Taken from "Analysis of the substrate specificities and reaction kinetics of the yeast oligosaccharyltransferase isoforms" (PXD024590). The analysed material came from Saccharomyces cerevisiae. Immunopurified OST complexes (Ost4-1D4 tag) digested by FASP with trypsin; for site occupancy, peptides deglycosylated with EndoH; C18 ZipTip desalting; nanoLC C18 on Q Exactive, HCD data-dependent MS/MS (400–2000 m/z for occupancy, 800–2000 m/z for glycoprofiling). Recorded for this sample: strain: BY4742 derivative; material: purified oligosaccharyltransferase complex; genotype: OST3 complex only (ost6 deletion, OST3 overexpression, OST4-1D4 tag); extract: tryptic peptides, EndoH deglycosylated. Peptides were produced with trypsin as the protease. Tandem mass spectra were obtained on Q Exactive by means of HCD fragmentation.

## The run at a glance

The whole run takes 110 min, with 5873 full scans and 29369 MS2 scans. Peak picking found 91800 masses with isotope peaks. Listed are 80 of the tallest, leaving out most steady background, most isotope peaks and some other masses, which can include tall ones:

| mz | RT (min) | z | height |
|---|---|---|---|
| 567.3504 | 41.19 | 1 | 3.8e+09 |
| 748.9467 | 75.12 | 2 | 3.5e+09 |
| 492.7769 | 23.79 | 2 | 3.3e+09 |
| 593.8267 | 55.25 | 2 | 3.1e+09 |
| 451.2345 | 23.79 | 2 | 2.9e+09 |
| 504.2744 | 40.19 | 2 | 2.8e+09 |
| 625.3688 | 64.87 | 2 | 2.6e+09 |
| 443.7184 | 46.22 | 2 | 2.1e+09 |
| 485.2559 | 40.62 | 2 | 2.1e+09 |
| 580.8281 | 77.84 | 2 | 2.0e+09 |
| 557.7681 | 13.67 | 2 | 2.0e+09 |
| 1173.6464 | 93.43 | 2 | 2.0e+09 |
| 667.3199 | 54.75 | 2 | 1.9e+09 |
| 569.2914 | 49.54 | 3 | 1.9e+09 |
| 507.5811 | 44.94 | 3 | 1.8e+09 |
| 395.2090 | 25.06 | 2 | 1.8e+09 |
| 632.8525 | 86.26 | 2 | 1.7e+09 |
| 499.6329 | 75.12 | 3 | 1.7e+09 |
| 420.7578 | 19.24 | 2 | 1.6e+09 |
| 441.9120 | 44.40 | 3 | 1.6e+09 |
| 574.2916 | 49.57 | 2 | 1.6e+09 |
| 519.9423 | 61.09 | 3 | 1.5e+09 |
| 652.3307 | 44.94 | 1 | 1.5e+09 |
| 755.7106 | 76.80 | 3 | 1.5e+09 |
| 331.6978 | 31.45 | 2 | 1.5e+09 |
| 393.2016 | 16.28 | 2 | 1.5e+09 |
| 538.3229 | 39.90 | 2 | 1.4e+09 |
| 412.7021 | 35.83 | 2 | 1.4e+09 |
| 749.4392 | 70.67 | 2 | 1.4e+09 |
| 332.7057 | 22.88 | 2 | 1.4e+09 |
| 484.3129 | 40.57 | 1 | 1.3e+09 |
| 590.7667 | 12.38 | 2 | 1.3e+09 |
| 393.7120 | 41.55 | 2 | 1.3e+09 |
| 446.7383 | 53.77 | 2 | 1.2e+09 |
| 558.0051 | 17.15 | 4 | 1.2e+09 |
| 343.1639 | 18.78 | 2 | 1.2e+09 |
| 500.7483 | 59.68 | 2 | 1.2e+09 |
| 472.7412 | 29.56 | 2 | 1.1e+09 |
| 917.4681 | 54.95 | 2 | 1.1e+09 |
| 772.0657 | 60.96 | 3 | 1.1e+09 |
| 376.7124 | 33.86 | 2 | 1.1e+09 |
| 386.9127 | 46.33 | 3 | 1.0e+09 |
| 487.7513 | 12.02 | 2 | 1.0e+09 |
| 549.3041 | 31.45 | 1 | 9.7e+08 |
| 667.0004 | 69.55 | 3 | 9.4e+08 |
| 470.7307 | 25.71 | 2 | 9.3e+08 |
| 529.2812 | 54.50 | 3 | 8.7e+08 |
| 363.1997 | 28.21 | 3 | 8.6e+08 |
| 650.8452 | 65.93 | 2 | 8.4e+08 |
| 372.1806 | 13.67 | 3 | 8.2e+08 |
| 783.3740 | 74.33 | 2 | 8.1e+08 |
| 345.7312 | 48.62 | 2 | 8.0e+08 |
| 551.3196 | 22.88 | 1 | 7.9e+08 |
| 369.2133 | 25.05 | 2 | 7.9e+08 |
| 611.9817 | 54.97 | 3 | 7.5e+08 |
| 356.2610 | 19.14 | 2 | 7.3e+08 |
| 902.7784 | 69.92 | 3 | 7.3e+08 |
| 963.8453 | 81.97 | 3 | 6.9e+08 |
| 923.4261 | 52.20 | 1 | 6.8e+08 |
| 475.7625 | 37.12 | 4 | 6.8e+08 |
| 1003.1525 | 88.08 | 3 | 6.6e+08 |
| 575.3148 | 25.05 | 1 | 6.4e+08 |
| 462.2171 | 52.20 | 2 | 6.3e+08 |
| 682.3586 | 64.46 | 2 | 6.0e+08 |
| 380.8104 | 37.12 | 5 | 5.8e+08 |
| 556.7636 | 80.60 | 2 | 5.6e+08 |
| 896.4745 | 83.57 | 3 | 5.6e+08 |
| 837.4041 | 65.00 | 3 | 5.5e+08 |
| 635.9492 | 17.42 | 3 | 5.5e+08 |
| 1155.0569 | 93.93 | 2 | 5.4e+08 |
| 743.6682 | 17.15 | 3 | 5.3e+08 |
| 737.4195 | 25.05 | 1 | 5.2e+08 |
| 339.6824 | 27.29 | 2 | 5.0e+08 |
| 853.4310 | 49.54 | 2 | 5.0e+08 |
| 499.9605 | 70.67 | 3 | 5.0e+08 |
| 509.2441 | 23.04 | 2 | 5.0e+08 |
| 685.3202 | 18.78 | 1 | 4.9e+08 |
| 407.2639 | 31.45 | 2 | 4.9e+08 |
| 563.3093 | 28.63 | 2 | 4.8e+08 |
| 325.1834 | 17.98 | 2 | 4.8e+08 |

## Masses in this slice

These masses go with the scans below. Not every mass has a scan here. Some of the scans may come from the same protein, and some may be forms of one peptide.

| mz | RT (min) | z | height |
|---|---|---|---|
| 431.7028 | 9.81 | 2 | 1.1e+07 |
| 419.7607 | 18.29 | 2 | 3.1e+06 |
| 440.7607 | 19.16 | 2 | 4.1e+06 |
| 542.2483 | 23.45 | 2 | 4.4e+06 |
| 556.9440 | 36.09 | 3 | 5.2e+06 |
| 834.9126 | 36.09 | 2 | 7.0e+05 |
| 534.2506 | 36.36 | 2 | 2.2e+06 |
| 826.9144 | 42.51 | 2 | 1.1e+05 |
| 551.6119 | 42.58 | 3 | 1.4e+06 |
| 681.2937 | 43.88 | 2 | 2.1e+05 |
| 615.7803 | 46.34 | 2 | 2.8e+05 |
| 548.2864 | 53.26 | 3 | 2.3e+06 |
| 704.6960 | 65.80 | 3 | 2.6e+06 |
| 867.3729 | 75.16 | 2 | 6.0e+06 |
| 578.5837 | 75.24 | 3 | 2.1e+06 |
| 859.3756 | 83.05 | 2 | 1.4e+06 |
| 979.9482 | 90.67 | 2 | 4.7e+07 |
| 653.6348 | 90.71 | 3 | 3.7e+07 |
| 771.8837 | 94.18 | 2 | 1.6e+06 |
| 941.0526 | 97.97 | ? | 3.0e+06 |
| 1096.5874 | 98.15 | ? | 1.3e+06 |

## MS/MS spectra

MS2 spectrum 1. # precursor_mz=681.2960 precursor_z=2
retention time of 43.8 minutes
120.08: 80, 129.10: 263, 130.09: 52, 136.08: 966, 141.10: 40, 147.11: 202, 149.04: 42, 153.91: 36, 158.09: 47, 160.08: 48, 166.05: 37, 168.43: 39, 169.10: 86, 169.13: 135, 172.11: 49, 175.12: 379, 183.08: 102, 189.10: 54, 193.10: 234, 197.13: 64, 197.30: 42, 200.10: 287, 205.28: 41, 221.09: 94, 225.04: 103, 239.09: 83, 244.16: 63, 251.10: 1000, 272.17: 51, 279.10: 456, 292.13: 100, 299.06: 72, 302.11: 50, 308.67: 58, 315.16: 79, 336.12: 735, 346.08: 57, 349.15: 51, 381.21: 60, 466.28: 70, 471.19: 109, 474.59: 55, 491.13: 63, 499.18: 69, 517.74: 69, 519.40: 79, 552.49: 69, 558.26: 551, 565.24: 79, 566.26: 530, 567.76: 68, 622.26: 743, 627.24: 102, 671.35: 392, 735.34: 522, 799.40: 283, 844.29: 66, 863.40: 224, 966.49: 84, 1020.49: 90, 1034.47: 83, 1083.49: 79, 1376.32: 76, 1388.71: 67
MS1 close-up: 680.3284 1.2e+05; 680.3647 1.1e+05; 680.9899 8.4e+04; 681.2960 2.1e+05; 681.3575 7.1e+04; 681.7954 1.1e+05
Assignments: 175.12 (y1 +R), 565.24 (y5), 622.26 (y6 +G), 735.34 (y7 +I), 863.40 (y8 +Q), 1083.49 (y10 +GY), 279.10 (b2 +DY), 336.12 (b3 +G), 499.18 (b4 +Y), 627.24 (b5 +Q), 158.09 (y1-NH3), 558.26 (y6-CH4SO), 671.35 (y7-CH4SO), 799.40 (y8-CH4SO), 251.10 (a2), 471.19 (a4), 193.10 (YG-CO internal), 221.09 (YG internal), 292.13 (YQ internal), 349.15 (GYQ internal), 136.08 (imm Y)
Possible sequences:
1. DYGYQIGGM[Oxidation]ADR (99%)

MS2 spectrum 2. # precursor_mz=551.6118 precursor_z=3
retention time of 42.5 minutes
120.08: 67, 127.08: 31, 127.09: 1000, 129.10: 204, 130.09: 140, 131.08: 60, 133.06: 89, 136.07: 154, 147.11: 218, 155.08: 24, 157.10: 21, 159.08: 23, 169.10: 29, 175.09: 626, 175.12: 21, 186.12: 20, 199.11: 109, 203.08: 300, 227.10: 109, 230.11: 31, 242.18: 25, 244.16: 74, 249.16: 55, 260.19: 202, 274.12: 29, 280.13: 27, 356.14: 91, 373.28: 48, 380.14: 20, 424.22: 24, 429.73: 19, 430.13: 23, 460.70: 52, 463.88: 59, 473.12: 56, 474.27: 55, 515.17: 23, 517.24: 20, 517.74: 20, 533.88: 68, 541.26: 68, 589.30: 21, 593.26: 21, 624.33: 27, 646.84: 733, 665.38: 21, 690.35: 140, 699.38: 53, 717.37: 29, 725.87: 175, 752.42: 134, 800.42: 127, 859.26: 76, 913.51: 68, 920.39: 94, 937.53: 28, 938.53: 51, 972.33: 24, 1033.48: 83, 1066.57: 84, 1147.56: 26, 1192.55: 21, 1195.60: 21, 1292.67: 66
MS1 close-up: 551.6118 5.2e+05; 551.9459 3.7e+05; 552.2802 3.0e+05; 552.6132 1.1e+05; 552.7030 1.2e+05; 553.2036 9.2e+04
Assignments: 147.11 (y1 +K), 260.19 (y2 +L), 373.28 (y3 +I), 665.38 (y5 +YE), 752.42 (y6 +S), 937.53 (y7 +K[Carbamidomethyl]), 1066.57 (y8 +E), 1195.60 (y9 +E), 1292.67 (y10 +P), 646.84 (y10++), 690.35 (y11++ +S), 725.87 (y12++ +A), 203.08 (b2 +AM), 274.12 (b3 +A), 129.10 (y1-H2O), 130.09 (y1-NH3), 242.18 (y2-H2O), 589.30 (y9-H2O++), 175.09 (a2), 131.08 (AS-CO internal), 159.08 (AS internal), 199.11 (PE-CO internal), 227.10 (PE internal), 356.14 (PEE internal), 380.14 (SYE internal), 541.26 (PEEK[Carbamidomethyl] internal), 136.07 (imm Y)
Possible sequences:
1. AMASPEEK[Carbamidomethyl]SYEILK (85%)

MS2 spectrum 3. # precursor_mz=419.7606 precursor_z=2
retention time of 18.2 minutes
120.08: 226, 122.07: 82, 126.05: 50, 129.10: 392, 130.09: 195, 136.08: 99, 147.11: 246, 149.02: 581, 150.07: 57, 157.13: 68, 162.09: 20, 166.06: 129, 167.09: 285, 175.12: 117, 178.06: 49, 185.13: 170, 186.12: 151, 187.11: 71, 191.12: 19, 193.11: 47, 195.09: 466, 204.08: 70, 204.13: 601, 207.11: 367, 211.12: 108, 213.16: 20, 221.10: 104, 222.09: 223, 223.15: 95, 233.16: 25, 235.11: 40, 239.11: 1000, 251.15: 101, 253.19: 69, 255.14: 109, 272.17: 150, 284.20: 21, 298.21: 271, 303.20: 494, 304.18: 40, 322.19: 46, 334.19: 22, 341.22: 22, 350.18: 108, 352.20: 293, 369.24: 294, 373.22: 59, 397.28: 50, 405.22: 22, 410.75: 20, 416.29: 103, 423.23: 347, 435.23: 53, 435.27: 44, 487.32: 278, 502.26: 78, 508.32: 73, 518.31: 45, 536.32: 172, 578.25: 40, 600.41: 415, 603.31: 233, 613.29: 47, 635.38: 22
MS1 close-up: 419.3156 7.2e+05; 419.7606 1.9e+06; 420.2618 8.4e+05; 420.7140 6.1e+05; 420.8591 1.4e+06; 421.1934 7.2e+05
Assignments: 147.11 (y1 +K), 204.13 (y2 +G), 303.20 (y3 +V), 416.29 (y4 +I), 487.32 (y5 +A), 600.41 (y6 +I), 369.24 (y7++ +H), 239.11 (b2 +TH), 352.20 (b3 +I), 423.23 (b4 +A), 536.32 (b5 +I), 635.38 (b6 +V), 129.10 (y1-H2O), 130.09 (y1-NH3), 186.12 (y2-H2O), 187.11 (y2-NH3), 221.10 (b2-H2O), 334.19 (b3-H2O), 405.22 (b4-H2O), 518.31 (b5-H2O), 211.12 (a2), 508.32 (a5), 410.75 (parent-H2O++), 157.13 (IA-CO internal), 185.13 (IA internal), 213.16 (IV internal), 223.15 (HI-CO internal), 251.15 (HI internal), 284.20 (AIV internal), 298.21 (IAI internal), 322.19 (HIA internal), 341.22 (AIVG internal), 397.28 (IAIV internal), 435.27 (HIAI internal)
Possible sequences:
1. THIAIVGK (99%)

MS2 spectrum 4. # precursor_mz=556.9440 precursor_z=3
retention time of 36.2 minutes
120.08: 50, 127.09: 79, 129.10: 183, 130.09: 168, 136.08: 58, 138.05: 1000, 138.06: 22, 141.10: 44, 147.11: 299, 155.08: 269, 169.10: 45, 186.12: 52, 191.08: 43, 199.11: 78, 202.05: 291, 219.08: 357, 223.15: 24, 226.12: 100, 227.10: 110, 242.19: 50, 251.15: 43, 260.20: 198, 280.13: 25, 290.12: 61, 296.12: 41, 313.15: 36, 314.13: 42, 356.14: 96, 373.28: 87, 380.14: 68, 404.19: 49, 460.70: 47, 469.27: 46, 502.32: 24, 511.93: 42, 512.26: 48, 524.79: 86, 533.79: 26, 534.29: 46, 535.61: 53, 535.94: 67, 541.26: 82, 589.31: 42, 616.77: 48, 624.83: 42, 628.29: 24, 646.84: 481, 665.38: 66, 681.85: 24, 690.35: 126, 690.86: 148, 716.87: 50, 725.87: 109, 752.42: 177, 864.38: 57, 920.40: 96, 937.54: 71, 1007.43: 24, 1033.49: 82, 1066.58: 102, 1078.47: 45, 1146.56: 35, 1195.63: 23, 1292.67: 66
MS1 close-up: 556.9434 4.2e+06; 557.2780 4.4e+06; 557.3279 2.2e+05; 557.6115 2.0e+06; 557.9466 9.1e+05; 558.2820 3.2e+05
Against scan 2, this peptide measures about 16.00 Da heavier. Shared peaks include scan 2's y6, y7, y8, y9, y10, y10++, y11++ and y12++. Shifted by that mass: that scan's b2 to 219.08, b3 to 290.12.
Assignments: 147.11 (y1 +K), 260.20 (y2 +L), 373.28 (y3 +I), 502.32 (y4 +E), 665.38 (y5 +Y), 752.42 (y6 +S), 937.54 (y7 +K[Carbamidomethyl]), 469.27 (y7++), 1066.58 (y8 +E), 533.79 (y8++), 1195.63 (y9 +E), 1292.67 (y10 +P), 646.84 (y10++), 690.35 (y11++ +S), 725.87 (y12++ +A), 219.08 (b2 +AM[Oxidation]), 290.12 (b3 +A), 129.10 (y1-H2O), 130.09 (y1-NH3), 242.19 (y2-H2O), 524.79 (y8-H2O++), 589.31 (y9-H2O++), 716.87 (y12-H2O++), 155.08 (b2-CH4SO), 226.12 (b3-CH4SO), 313.15 (b4-CH4SO), 191.08 (a2), 535.61 (parent-CH4SO+++), 199.11 (PE-CO internal), 227.10 (PE internal), 296.12 (SPE-H2O internal), 314.13 (SPE internal), 356.14 (PEE internal), 380.14 (SYE internal), 541.26 (PEEK[Carbamidomethyl] internal), 628.29 (PEEK[Carbamidomethyl]S internal), 136.08 (imm Y), 535.94 (parent-CH4SO+++ 13C), 690.86 (y11++ 13C)
Possible sequences:
1. AM[Oxidation]ASPEEK[Carbamidomethyl]SYEILK (90%)

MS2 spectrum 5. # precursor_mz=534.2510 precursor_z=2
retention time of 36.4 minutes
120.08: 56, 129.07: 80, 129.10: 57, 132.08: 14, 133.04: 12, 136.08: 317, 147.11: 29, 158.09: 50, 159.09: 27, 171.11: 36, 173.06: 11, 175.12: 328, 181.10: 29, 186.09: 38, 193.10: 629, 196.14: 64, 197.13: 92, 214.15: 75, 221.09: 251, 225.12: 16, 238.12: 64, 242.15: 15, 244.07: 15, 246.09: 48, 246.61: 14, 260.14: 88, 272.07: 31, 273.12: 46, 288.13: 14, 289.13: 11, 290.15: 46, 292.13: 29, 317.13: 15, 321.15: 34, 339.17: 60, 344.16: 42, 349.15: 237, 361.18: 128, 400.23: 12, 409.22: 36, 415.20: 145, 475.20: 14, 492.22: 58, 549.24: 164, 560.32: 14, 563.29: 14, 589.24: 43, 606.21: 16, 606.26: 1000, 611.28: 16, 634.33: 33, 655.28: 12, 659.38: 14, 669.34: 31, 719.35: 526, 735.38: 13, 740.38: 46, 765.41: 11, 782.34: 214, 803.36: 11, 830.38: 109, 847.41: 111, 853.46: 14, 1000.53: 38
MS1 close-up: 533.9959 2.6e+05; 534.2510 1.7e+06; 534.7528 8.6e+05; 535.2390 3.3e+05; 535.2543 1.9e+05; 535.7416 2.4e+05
Assignments: 175.12 (y1 +R), 290.15 (y2 +D), 361.18 (y3 +A), 492.22 (y4 +M), 549.24 (y5 +G), 606.26 (y6 +G), 719.35 (y7 +I), 847.41 (y8 +Q), 221.09 (b2 +GY), 349.15 (b3 +Q), 158.09 (y1-NH3), 273.12 (y2-NH3), 344.16 (y3-NH3), 475.20 (y4-NH3), 589.24 (y6-NH3), 830.38 (y8-NH3), 415.20 (y8-H2O++), 193.10 (a2), 321.15 (a3), 171.11 (IG internal), 214.15 (QI-CO internal), 242.15 (QI internal), 246.09 (GGM internal), 292.13 (YQ internal), 317.13 (GGMA internal), 136.08 (imm Y)
Possible sequences:
1. GYQIGGMADR (99%)

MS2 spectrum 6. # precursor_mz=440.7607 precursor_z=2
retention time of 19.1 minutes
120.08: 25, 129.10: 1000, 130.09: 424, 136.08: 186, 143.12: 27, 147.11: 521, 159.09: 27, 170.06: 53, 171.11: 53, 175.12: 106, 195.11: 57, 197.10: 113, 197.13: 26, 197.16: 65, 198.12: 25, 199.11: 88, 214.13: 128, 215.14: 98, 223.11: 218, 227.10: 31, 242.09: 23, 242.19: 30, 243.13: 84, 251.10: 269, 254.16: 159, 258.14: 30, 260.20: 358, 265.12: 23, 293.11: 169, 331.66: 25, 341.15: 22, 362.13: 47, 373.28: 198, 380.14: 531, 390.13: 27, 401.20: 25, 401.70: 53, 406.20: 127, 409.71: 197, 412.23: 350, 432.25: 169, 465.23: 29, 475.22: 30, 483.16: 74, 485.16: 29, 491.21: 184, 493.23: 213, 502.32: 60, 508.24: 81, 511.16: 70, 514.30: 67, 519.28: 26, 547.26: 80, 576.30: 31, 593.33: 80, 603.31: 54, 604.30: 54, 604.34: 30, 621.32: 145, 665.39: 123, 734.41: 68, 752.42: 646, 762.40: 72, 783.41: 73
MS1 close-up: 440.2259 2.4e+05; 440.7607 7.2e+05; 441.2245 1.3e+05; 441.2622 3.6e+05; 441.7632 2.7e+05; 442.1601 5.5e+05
Relative to scan 2, this peptide measures about 772.31 Da lighter. Recurring here: scan 2's y1, y2, y3, y5 and y6.
Assignments: 147.11 (y1 +K), 260.20 (y2 +L), 373.28 (y3 +I), 502.32 (y4 +E), 665.39 (y5 +Y), 752.42 (y6 +S), 508.24 (b4), 621.32 (b5 +I), 734.41 (b6 +L), 129.10 (y1-H2O), 130.09 (y1-NH3), 242.19 (y2-H2O), 198.12 (b2-H2O), 199.11 (b2-NH3), 491.21 (b4-NH3), 603.31 (b5-H2O), 604.30 (b5-NH3), 593.33 (a5), 432.25 (parent-NH3++), 362.13 (SYE-H2O internal), 380.14 (SYE internal), 406.20 (YEI internal), 493.23 (SYEI internal), 519.28 (YEIL internal), 136.08 (imm Y)
Possible sequences:
1. KSYEILK (99%)

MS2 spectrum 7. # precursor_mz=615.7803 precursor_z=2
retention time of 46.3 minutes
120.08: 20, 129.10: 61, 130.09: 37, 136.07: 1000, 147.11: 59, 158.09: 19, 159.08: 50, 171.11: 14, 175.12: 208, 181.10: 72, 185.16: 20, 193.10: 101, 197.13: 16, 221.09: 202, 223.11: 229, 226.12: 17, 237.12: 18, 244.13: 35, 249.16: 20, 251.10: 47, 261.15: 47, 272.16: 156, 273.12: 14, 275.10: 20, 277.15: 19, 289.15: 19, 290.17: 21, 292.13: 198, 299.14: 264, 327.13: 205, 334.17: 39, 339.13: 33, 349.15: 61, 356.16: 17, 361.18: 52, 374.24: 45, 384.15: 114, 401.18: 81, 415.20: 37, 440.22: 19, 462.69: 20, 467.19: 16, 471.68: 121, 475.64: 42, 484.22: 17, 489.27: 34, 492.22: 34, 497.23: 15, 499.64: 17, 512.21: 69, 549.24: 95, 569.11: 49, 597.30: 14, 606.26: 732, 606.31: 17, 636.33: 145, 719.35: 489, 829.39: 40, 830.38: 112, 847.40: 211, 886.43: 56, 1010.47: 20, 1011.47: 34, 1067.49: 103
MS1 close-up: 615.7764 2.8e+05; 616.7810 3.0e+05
Relative to scan 5, this peptide measures about 163.06 Da heavier. Shared peaks include scan 5's y1, y3, y4, y5, y6, y7 and y8. Shifted by that mass: scan 5's b2 to 384.15 (b3 here), b3 to 512.21 (b4 here).
Assignments: 175.12 (y1 +R), 361.18 (y3 +AD), 492.22 (y4 +M), 549.24 (y5 +G), 606.26 (y6 +G), 719.35 (y7 +I), 847.40 (y8 +Q), 1010.47 (y9 +Y), 1067.49 (y10 +G), 221.09 (b2 +YG), 384.15 (b3 +Y), 512.21 (b4 +Q), 158.09 (y1-NH3), 273.12 (y2-NH3), 829.39 (y8-H2O), 830.38 (y8-NH3), 415.20 (y8-H2O++), 497.23 (y9-NH3++), 193.10 (a2), 356.16 (a3), 484.22 (a4), 171.11 (IG internal), 292.13 (YQ internal), 349.15 (GYQ internal), 136.07 (imm Y)
Possible sequences:
1. YGYQIGGMADR (99%)

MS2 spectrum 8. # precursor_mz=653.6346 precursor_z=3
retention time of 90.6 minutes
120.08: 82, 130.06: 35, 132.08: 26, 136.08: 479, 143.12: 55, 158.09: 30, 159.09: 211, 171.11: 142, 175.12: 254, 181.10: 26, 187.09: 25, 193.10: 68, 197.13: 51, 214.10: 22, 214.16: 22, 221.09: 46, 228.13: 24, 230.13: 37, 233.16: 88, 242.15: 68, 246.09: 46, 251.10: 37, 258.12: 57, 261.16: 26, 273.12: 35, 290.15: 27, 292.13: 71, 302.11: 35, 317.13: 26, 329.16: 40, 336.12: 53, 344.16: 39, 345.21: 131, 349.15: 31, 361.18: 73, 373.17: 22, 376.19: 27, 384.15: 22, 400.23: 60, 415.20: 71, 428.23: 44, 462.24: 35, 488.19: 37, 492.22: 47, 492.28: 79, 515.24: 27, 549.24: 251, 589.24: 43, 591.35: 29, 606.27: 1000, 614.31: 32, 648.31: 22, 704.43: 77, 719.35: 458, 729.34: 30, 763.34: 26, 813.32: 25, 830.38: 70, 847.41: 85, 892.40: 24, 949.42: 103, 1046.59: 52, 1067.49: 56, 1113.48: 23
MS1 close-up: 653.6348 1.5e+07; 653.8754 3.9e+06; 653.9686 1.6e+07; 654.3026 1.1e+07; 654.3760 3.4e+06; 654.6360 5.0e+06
Compared with scan 7, the neutral mass is about 728.34 Da heavier. The peaks in common include that scan's y1, y3, y4, y5, y6, y7, y8 and y10. Shifted by that mass: that scan's b2 to 949.42 (b8 here).
Assignments: 175.12 (y1 +R), 290.15 (y2 +D), 361.18 (y3 +A), 181.10 (y3++), 492.22 (y4 +M), 549.24 (y5 +G), 606.27 (y6 +G), 719.35 (y7 +I), 847.41 (y8 +Q), 1067.49 (y10 +GY), 171.11 (b2 +VA), 242.15 (b3 +A), 428.23 (b4 +W), 614.31 (b5 +W), 729.34 (b6 +D), 892.40 (b7 +Y), 949.42 (b8 +G), 158.09 (y1-NH3), 273.12 (y2-NH3), 344.16 (y3-NH3), 589.24 (y6-NH3), 830.38 (y8-NH3), 415.20 (y8-H2O++), 143.12 (a2), 214.16 (a3), 400.23 (a4), 193.10 (YG-CO internal), 221.09 (YG internal), 228.13 (IGG internal), 230.13 (AW-CO internal), 246.09 (GGM internal), 258.12 (AW internal), 292.13 (YQ internal), 302.11 (WD internal), 317.13 (GGMA internal), 329.16 (AAW internal), 336.12 (DYG internal), 349.15 (GYQ internal), 373.17 (WW internal), 384.15 (YGY internal), 462.24 (GYQI internal), 488.19 (WWD internal), 515.24 (AAWW internal), 136.08 (imm Y), 159.09 (imm W)
Possible sequences:
1. VAAWWDYGYQIGGMADR (99%)

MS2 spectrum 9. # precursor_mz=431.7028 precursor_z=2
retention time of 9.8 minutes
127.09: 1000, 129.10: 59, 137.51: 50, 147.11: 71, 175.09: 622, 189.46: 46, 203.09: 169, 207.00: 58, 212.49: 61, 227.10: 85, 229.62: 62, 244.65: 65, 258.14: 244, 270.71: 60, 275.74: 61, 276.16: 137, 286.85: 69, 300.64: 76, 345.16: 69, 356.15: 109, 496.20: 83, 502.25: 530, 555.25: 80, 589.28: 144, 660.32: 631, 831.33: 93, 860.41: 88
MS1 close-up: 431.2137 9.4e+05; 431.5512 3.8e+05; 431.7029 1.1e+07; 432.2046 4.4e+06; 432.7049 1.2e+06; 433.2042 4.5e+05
Compared with scan 2, this peptide measures about 790.42 Da lighter. Recurring here: that scan's b2 and y1. Moved by the same mass: scan 2's y8 to 276.16 (y2 here), y10 to 502.25 (y4 here).
Assignments: 147.11 (y1 +K), 276.16 (y2 +E), 502.25 (y4 +PE), 589.28 (y5 +S), 660.32 (y6 +A), 203.09 (b2 +AM), 129.10 (y1-H2O), 258.14 (y2-H2O), 175.09 (a2), 227.10 (PE internal), 356.15 (PEE internal)
Possible sequences:
1. AMASPEEK (99%)

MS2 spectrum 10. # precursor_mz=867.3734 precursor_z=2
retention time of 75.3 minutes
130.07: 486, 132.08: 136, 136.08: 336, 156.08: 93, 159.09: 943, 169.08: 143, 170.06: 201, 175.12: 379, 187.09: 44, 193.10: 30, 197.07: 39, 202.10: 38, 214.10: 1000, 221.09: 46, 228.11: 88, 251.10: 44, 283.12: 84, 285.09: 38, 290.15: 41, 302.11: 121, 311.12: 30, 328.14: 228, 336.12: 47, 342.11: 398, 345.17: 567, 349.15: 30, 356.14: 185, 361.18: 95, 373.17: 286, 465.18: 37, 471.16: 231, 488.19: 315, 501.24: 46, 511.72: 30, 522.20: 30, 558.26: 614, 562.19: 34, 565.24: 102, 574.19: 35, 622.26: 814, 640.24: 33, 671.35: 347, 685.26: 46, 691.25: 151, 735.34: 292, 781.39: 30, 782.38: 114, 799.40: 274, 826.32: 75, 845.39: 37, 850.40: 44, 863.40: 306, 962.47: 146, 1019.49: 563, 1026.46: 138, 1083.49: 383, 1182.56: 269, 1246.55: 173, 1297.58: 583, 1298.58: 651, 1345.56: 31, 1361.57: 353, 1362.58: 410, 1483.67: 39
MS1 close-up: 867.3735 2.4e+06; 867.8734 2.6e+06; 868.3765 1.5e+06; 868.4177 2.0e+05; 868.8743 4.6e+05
Compared with scan 1, this peptide measures about 372.15 Da heavier. Recurring here: scan 1's y1, y5, y6, y7, y8 and y10.
Assignments: 175.12 (y1 +R), 290.15 (y2 +D), 361.18 (y3 +A), 565.24 (y5 +GM[Oxidation]), 622.26 (y6 +G), 735.34 (y7 +I), 863.40 (y8 +Q), 1026.46 (y9 +Y), 1083.49 (y10 +G), 1246.55 (y11 +Y), 1361.57 (y12 +D), 373.17 (b2 +WW), 488.19 (b3 +D), 501.24 (y5-CH4SO), 558.26 (y6-CH4SO), 671.35 (y7-CH4SO), 799.40 (y8-CH4SO), 845.39 (y8-H2O), 1019.49 (y10-CH4SO), 1182.56 (y11-CH4SO), 1297.58 (y12-CH4SO), 345.17 (a2), 336.12 (DYG internal), 349.15 (GYQ internal), 465.18 (WDY internal), 522.20 (WDYG internal), 136.08 (imm Y), 159.09 (imm W), 1298.58 (y12-CH4SO 13C), 1362.58 (y12 13C)
Possible sequences:
1. WWDYGYQIGGM[Oxidation]ADR (99%)

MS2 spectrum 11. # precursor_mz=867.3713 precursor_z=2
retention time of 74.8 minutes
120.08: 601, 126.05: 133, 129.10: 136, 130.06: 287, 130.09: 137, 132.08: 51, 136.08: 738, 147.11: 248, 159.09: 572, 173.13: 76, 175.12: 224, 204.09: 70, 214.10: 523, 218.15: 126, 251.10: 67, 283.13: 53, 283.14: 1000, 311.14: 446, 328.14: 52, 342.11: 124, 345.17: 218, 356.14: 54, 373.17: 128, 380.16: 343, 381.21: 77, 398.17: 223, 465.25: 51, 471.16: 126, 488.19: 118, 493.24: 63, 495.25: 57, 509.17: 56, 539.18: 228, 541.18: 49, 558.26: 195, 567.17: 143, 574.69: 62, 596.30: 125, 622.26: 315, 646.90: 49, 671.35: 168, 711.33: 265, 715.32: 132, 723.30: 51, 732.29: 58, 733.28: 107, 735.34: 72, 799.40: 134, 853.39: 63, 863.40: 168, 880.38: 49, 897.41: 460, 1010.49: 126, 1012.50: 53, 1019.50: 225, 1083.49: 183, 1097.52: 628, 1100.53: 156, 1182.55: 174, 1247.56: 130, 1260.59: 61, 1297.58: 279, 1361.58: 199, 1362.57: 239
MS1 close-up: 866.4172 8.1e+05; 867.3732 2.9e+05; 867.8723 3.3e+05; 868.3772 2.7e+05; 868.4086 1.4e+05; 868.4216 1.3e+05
Same precursor as scan 10. Shared peaks include scan 10's b2, b3, y1, y6, y7, y8, y10 and y12.
Assignments: 175.12 (y1 +R), 622.26 (y6), 735.34 (y7 +I), 863.40 (y8 +Q), 1083.49 (y10 +GY), 1361.58 (y12 +DY), 373.17 (b2 +WW), 488.19 (b3 +D), 558.26 (y6-CH4SO), 671.35 (y7-CH4SO), 799.40 (y8-CH4SO), 1182.55 (y11-CH4SO), 1297.58 (y12-CH4SO), 345.17 (a2), 136.08 (imm Y), 159.09 (imm W), 1362.57 (y12 13C)
Possible sequences:
1. WWDYGYQIGGM[Oxidation]ADR (90%)

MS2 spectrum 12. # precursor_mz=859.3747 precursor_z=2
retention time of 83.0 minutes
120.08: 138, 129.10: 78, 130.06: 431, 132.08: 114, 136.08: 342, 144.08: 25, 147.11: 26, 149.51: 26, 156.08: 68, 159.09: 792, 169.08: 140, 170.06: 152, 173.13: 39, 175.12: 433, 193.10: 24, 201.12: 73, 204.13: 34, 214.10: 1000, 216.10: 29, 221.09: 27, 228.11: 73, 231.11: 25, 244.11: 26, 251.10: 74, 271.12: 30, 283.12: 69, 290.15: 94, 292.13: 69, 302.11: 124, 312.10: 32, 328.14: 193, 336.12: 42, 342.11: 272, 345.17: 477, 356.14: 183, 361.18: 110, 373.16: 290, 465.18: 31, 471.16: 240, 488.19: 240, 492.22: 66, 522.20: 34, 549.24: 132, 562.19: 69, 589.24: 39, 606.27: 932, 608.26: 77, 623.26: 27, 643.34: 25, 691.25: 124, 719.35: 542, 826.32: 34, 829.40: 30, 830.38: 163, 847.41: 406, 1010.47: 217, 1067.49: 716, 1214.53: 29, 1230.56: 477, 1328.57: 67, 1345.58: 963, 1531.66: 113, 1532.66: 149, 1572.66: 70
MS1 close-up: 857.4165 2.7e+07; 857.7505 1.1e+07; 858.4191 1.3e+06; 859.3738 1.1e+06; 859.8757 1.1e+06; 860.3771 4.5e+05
Against scan 11, this peptide measures about 15.99 Da lighter. Shared peaks include scan 11's b2, b3 and y1. Moved by the same mass: that scan's y6 to 606.27, y7 to 719.35, y8 to 847.41, y10 to 1067.49, y12 to 1345.58.
Assignments: 175.12 (y1 +R), 290.15 (y2 +D), 361.18 (y3 +A), 492.22 (y4 +M), 549.24 (y5 +G), 606.27 (y6 +G), 719.35 (y7 +I), 847.41 (y8 +Q), 1010.47 (y9 +Y), 1067.49 (y10 +G), 1230.56 (y11 +Y), 1345.58 (y12 +D), 1531.66 (y13 +W), 373.16 (b2 +WW), 488.19 (b3 +D), 589.24 (y6-NH3), 829.40 (y8-H2O), 830.38 (y8-NH3), 345.17 (a2), 193.10 (YG-CO internal), 221.09 (YG internal), 292.13 (YQ internal), 302.11 (WD internal), 336.12 (DYG internal), 465.18 (WDY internal), 522.20 (WDYG internal), 136.08 (imm Y), 159.09 (imm W), 1532.66 (y13 13C)
Possible sequences:
1. WWDYGYQIGGMADR (99%)

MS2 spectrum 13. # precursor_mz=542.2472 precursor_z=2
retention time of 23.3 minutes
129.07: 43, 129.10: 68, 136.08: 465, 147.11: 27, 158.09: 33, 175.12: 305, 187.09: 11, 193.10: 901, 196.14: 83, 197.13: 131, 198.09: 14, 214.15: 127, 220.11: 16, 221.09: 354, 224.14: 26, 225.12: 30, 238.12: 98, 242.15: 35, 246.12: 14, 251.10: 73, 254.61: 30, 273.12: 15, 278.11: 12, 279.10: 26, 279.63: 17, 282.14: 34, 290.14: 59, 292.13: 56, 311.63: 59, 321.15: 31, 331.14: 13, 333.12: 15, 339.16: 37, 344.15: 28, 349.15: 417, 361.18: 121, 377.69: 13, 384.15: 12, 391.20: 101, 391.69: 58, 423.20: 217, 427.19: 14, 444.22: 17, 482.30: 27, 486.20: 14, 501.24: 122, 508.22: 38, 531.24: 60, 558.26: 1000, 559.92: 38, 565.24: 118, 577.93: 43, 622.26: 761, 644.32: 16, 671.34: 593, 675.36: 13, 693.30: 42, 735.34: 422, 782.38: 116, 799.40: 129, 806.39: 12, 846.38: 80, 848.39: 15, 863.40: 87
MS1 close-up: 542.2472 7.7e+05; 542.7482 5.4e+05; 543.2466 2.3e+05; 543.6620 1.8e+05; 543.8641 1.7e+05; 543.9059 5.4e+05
Against scan 5, the neutral mass is about 15.99 Da heavier. Recurring here: scan 5's b2, b3, y1, y2 and y3. Moved by the same mass: scan 5's y4 to 508.22, y5 to 565.24, y6 to 622.26, y7 to 735.34, y8 to 863.40.
Assignments: 175.12 (y1 +R), 290.14 (y2 +D), 361.18 (y3 +A), 508.22 (y4 +M[Oxidation]), 565.24 (y5 +G), 622.26 (y6 +G), 311.63 (y6++), 735.34 (y7 +I), 863.40 (y8 +Q), 221.09 (b2 +GY), 349.15 (b3 +Q), 158.09 (y1-NH3), 273.12 (y2-NH3), 344.15 (y3-NH3), 279.63 (y6-CH4SO++), 671.34 (y7-CH4SO), 799.40 (y8-CH4SO), 846.38 (y8-NH3), 423.20 (y8-H2O++), 331.14 (b3-H2O), 444.22 (b4-H2O), 501.24 (b5-H2O), 558.26 (b6-H2O), 193.10 (a2), 321.15 (a3), 214.15 (QI-CO internal), 242.15 (QI internal), 292.13 (YQ internal), 333.12 (GGM[Oxidation]A internal), 136.08 (imm Y)
Possible sequences:
1. GYQIGGM[Oxidation]ADR (99%)

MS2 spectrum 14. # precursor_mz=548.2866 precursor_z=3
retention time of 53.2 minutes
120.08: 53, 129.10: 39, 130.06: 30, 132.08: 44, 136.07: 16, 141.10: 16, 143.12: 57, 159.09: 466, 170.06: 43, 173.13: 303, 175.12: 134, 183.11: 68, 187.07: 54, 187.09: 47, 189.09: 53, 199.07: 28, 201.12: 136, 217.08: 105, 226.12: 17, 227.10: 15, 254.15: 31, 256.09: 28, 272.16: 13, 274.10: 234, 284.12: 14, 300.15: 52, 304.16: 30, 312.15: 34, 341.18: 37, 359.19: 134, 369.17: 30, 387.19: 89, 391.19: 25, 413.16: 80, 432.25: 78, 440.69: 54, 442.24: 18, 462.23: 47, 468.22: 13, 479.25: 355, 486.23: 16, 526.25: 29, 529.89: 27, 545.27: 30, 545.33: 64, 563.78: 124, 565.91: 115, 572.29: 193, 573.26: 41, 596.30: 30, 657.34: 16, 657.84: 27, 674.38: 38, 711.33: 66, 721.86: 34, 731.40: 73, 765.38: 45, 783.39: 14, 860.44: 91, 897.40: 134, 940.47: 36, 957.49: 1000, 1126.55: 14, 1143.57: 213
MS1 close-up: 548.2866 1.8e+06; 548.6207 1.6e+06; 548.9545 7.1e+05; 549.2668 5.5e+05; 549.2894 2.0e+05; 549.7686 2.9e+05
Assignments: 175.12 (y1 +R), 304.16 (y2 +E), 432.25 (y3 +K), 545.33 (y4 +I), 731.40 (y5 +E[Carbamidomethyl]), 860.44 (y6 +E), 957.49 (y7 +P), 479.25 (y7++), 1143.57 (y8 +W), 572.29 (y8++), 657.34 (y10++ +GI), 721.86 (y11++ +E), 765.38 (y12++ +S), 201.12 (b2 +IS), 387.19 (b4 +EG), 940.47 (y7-NH3), 1126.55 (y8-NH3), 563.78 (y8-NH3++), 183.11 (b2-H2O), 312.15 (b3-H2O), 369.17 (b4-H2O), 173.13 (a2), 359.19 (a4), 187.07 (EG internal), 189.09 (SE-CO internal), 199.07 (SE-H2O internal), 217.08 (SE internal), 227.10 (PE internal), 256.09 (SEG-H2O internal), 272.16 (E[Carbamidomethyl]I-CO internal), 274.10 (SEG internal), 300.15 (E[Carbamidomethyl]I internal), 413.16 (PEE[Carbamidomethyl] internal), 486.23 (EGIW internal), 526.25 (PEE[Carbamidomethyl]I internal), 783.39 (PEE[Carbamidomethyl]IKE internal), 159.09 (imm W)
Possible sequences:
1. ISEGIWPEE[Carbamidomethyl]IKER (50%)
2. ISEGIWPE[Carbamidomethyl]EIKER (25%)

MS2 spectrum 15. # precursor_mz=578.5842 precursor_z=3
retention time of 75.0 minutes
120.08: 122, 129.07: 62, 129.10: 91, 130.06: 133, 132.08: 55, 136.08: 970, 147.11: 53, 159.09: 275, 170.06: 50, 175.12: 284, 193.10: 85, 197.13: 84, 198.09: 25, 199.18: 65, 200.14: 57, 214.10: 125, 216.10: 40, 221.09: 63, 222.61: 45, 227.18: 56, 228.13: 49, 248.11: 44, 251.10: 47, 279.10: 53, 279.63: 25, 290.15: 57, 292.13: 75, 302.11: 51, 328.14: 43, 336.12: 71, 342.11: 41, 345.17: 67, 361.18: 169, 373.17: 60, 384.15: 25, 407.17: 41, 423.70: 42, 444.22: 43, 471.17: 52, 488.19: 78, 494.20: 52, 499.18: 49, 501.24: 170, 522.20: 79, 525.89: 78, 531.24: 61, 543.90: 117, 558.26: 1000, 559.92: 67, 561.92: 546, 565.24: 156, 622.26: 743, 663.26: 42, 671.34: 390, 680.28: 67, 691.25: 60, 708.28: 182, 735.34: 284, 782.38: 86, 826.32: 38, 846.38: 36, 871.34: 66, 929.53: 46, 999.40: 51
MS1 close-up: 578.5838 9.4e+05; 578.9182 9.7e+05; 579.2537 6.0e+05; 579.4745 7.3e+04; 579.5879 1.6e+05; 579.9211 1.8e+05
The same neutral mass as scan 10, at another charge and at about the same time. Recurring here: scan 10's b2, b3, y1, y2, y3, y5, y6 and y7.
Assignments: 175.12 (y1 +R), 290.15 (y2 +D), 361.18 (y3 +A), 565.24 (y5 +GM[Oxidation]), 622.26 (y6 +G), 735.34 (y7 +I), 373.17 (b2 +WW), 488.19 (b3 +D), 708.28 (b5 +YG), 871.34 (b6 +Y), 999.40 (b7 +Q), 444.22 (y4-CH4SO), 501.24 (y5-CH4SO), 558.26 (y6-CH4SO), 671.34 (y7-CH4SO), 846.38 (y8-NH3), 345.17 (a2), 680.28 (a5), 193.10 (YG-CO internal), 221.09 (YG internal), 228.13 (IGG internal), 251.10 (DY-CO internal), 279.10 (DY internal), 292.13 (YQ internal), 302.11 (WD internal), 336.12 (DYG internal), 384.15 (YGY internal), 499.18 (DYGY internal), 522.20 (WDYG internal), 136.08 (imm Y), 159.09 (imm W)
Possible sequences:
1. WWDYGYQIGGM[Oxidation]ADR (99%)

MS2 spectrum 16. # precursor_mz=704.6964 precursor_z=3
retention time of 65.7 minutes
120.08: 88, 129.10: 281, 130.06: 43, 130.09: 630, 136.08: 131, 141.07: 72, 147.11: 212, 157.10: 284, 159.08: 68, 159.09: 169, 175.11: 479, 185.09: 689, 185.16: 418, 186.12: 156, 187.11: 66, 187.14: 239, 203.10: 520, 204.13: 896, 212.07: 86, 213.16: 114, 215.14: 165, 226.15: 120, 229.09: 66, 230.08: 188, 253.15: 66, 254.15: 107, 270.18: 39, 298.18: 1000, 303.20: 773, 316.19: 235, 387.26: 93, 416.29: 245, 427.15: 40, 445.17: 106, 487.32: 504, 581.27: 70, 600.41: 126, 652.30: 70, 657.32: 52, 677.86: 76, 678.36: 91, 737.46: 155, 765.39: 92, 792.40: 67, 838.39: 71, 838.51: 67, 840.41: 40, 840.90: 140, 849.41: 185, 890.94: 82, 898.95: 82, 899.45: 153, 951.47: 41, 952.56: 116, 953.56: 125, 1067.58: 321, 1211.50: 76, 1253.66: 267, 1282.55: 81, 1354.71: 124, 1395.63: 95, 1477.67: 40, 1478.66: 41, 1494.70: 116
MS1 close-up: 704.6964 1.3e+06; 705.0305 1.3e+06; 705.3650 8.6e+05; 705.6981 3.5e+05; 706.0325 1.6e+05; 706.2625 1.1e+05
Compared with scan 3, the neutral mass is about 1273.56 Da heavier. The peaks in common include scan 3's y1, y2, y3, y4, y5 and y6.
Assignments: 147.11 (y1 +K), 204.13 (y2 +G), 303.20 (y3 +V), 416.29 (y4 +I), 487.32 (y5 +A), 600.41 (y6 +I), 737.46 (y7 +H), 838.51 (y8 +T), 952.56 (y9 +N), 1067.58 (y10 +N[Deamidated]), 1253.66 (y11 +W), 1354.71 (y12 +T), 677.86 (y12++), 849.41 (y15++ +DNN), 898.95 (y16++ +V), 203.10 (b2 +TT), 316.19 (b3 +L), 129.10 (y1-H2O), 130.09 (y1-NH3), 186.12 (y2-H2O), 187.11 (y2-NH3), 840.41 (y15-H2O++), 840.90 (y15-NH3++), 185.09 (b2-H2O), 298.18 (b3-H2O), 175.11 (a2), 157.10 (VG internal), 185.16 (LV-CO internal), 187.14 (TL-CO internal), 213.16 (LV internal), 215.14 (TL internal), 229.09 (NN internal), 230.08 (DN internal), 270.18 (IVG internal), 445.17 (DNNT internal), 159.09 (imm W), 678.36 (y12++ 13C), 899.45 (y16++ 13C), 953.56 (y9 13C)
Possible sequences:
1. TTLVDNNTWN[Deamidated]NTHIAIVGK (90%)
2. TTLVDNNTWNN[Deamidated]THIAIVGK (5%)

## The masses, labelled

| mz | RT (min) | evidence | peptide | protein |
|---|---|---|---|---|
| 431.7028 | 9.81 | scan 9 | AMASPEEK | STT3 |
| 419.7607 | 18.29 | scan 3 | THIAIVGK | STT3 |
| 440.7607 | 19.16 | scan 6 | KSYEILK | STT3 |
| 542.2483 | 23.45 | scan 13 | GYQIGGM[Oxidation]ADR | STT3 |
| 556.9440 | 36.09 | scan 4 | AM[Oxidation]ASPEEK[Carbamidomethyl]SYEILK | STT3 |
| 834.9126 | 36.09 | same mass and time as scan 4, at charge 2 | AM[Oxidation]ASPEEK[Carbamidomethyl]SYEILK | STT3 |
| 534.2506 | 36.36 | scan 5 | GYQIGGMADR | STT3 |
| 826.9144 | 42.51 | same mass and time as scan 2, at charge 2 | AMASPEEK[Carbamidomethyl]SYEILK | STT3 |
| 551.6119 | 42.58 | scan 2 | AMASPEEK[Carbamidomethyl]SYEILK | STT3 |
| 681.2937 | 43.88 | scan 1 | DYGYQIGGM[Oxidation]ADR | STT3 |
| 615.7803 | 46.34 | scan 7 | YGYQIGGMADR | STT3 |
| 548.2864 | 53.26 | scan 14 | ISEGIWPEE[Carbamidomethyl]IKER (uncertain) | STT3, if the peptide is right |
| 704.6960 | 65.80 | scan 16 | TTLVDNNTWN[Deamidated]NTHIAIVGK (site uncertain) | STT3 |
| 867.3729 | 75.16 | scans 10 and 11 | WWDYGYQIGGM[Oxidation]ADR | STT3 |
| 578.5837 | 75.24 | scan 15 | WWDYGYQIGGM[Oxidation]ADR | STT3 |
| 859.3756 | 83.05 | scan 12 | WWDYGYQIGGMADR | STT3 |
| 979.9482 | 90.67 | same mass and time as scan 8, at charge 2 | VAAWWDYGYQIGGMADR | STT3 |
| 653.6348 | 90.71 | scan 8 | VAAWWDYGYQIGGMADR | STT3 |
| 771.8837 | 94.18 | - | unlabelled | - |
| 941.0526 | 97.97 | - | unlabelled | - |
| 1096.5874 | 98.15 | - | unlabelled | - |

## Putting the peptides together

- Scans 1, 2, 3, 4, 5, 6, 7, 8, 9, 10, 11, 12, 13, 15 and 16: 10 peptides of Dolichyl-diphosphooligosaccharide--protein glycosyltransferase subunit STT3 (STT3, P39007). These scans cover residues 513-562 of its 718 residues. Scan 14 may belong here too.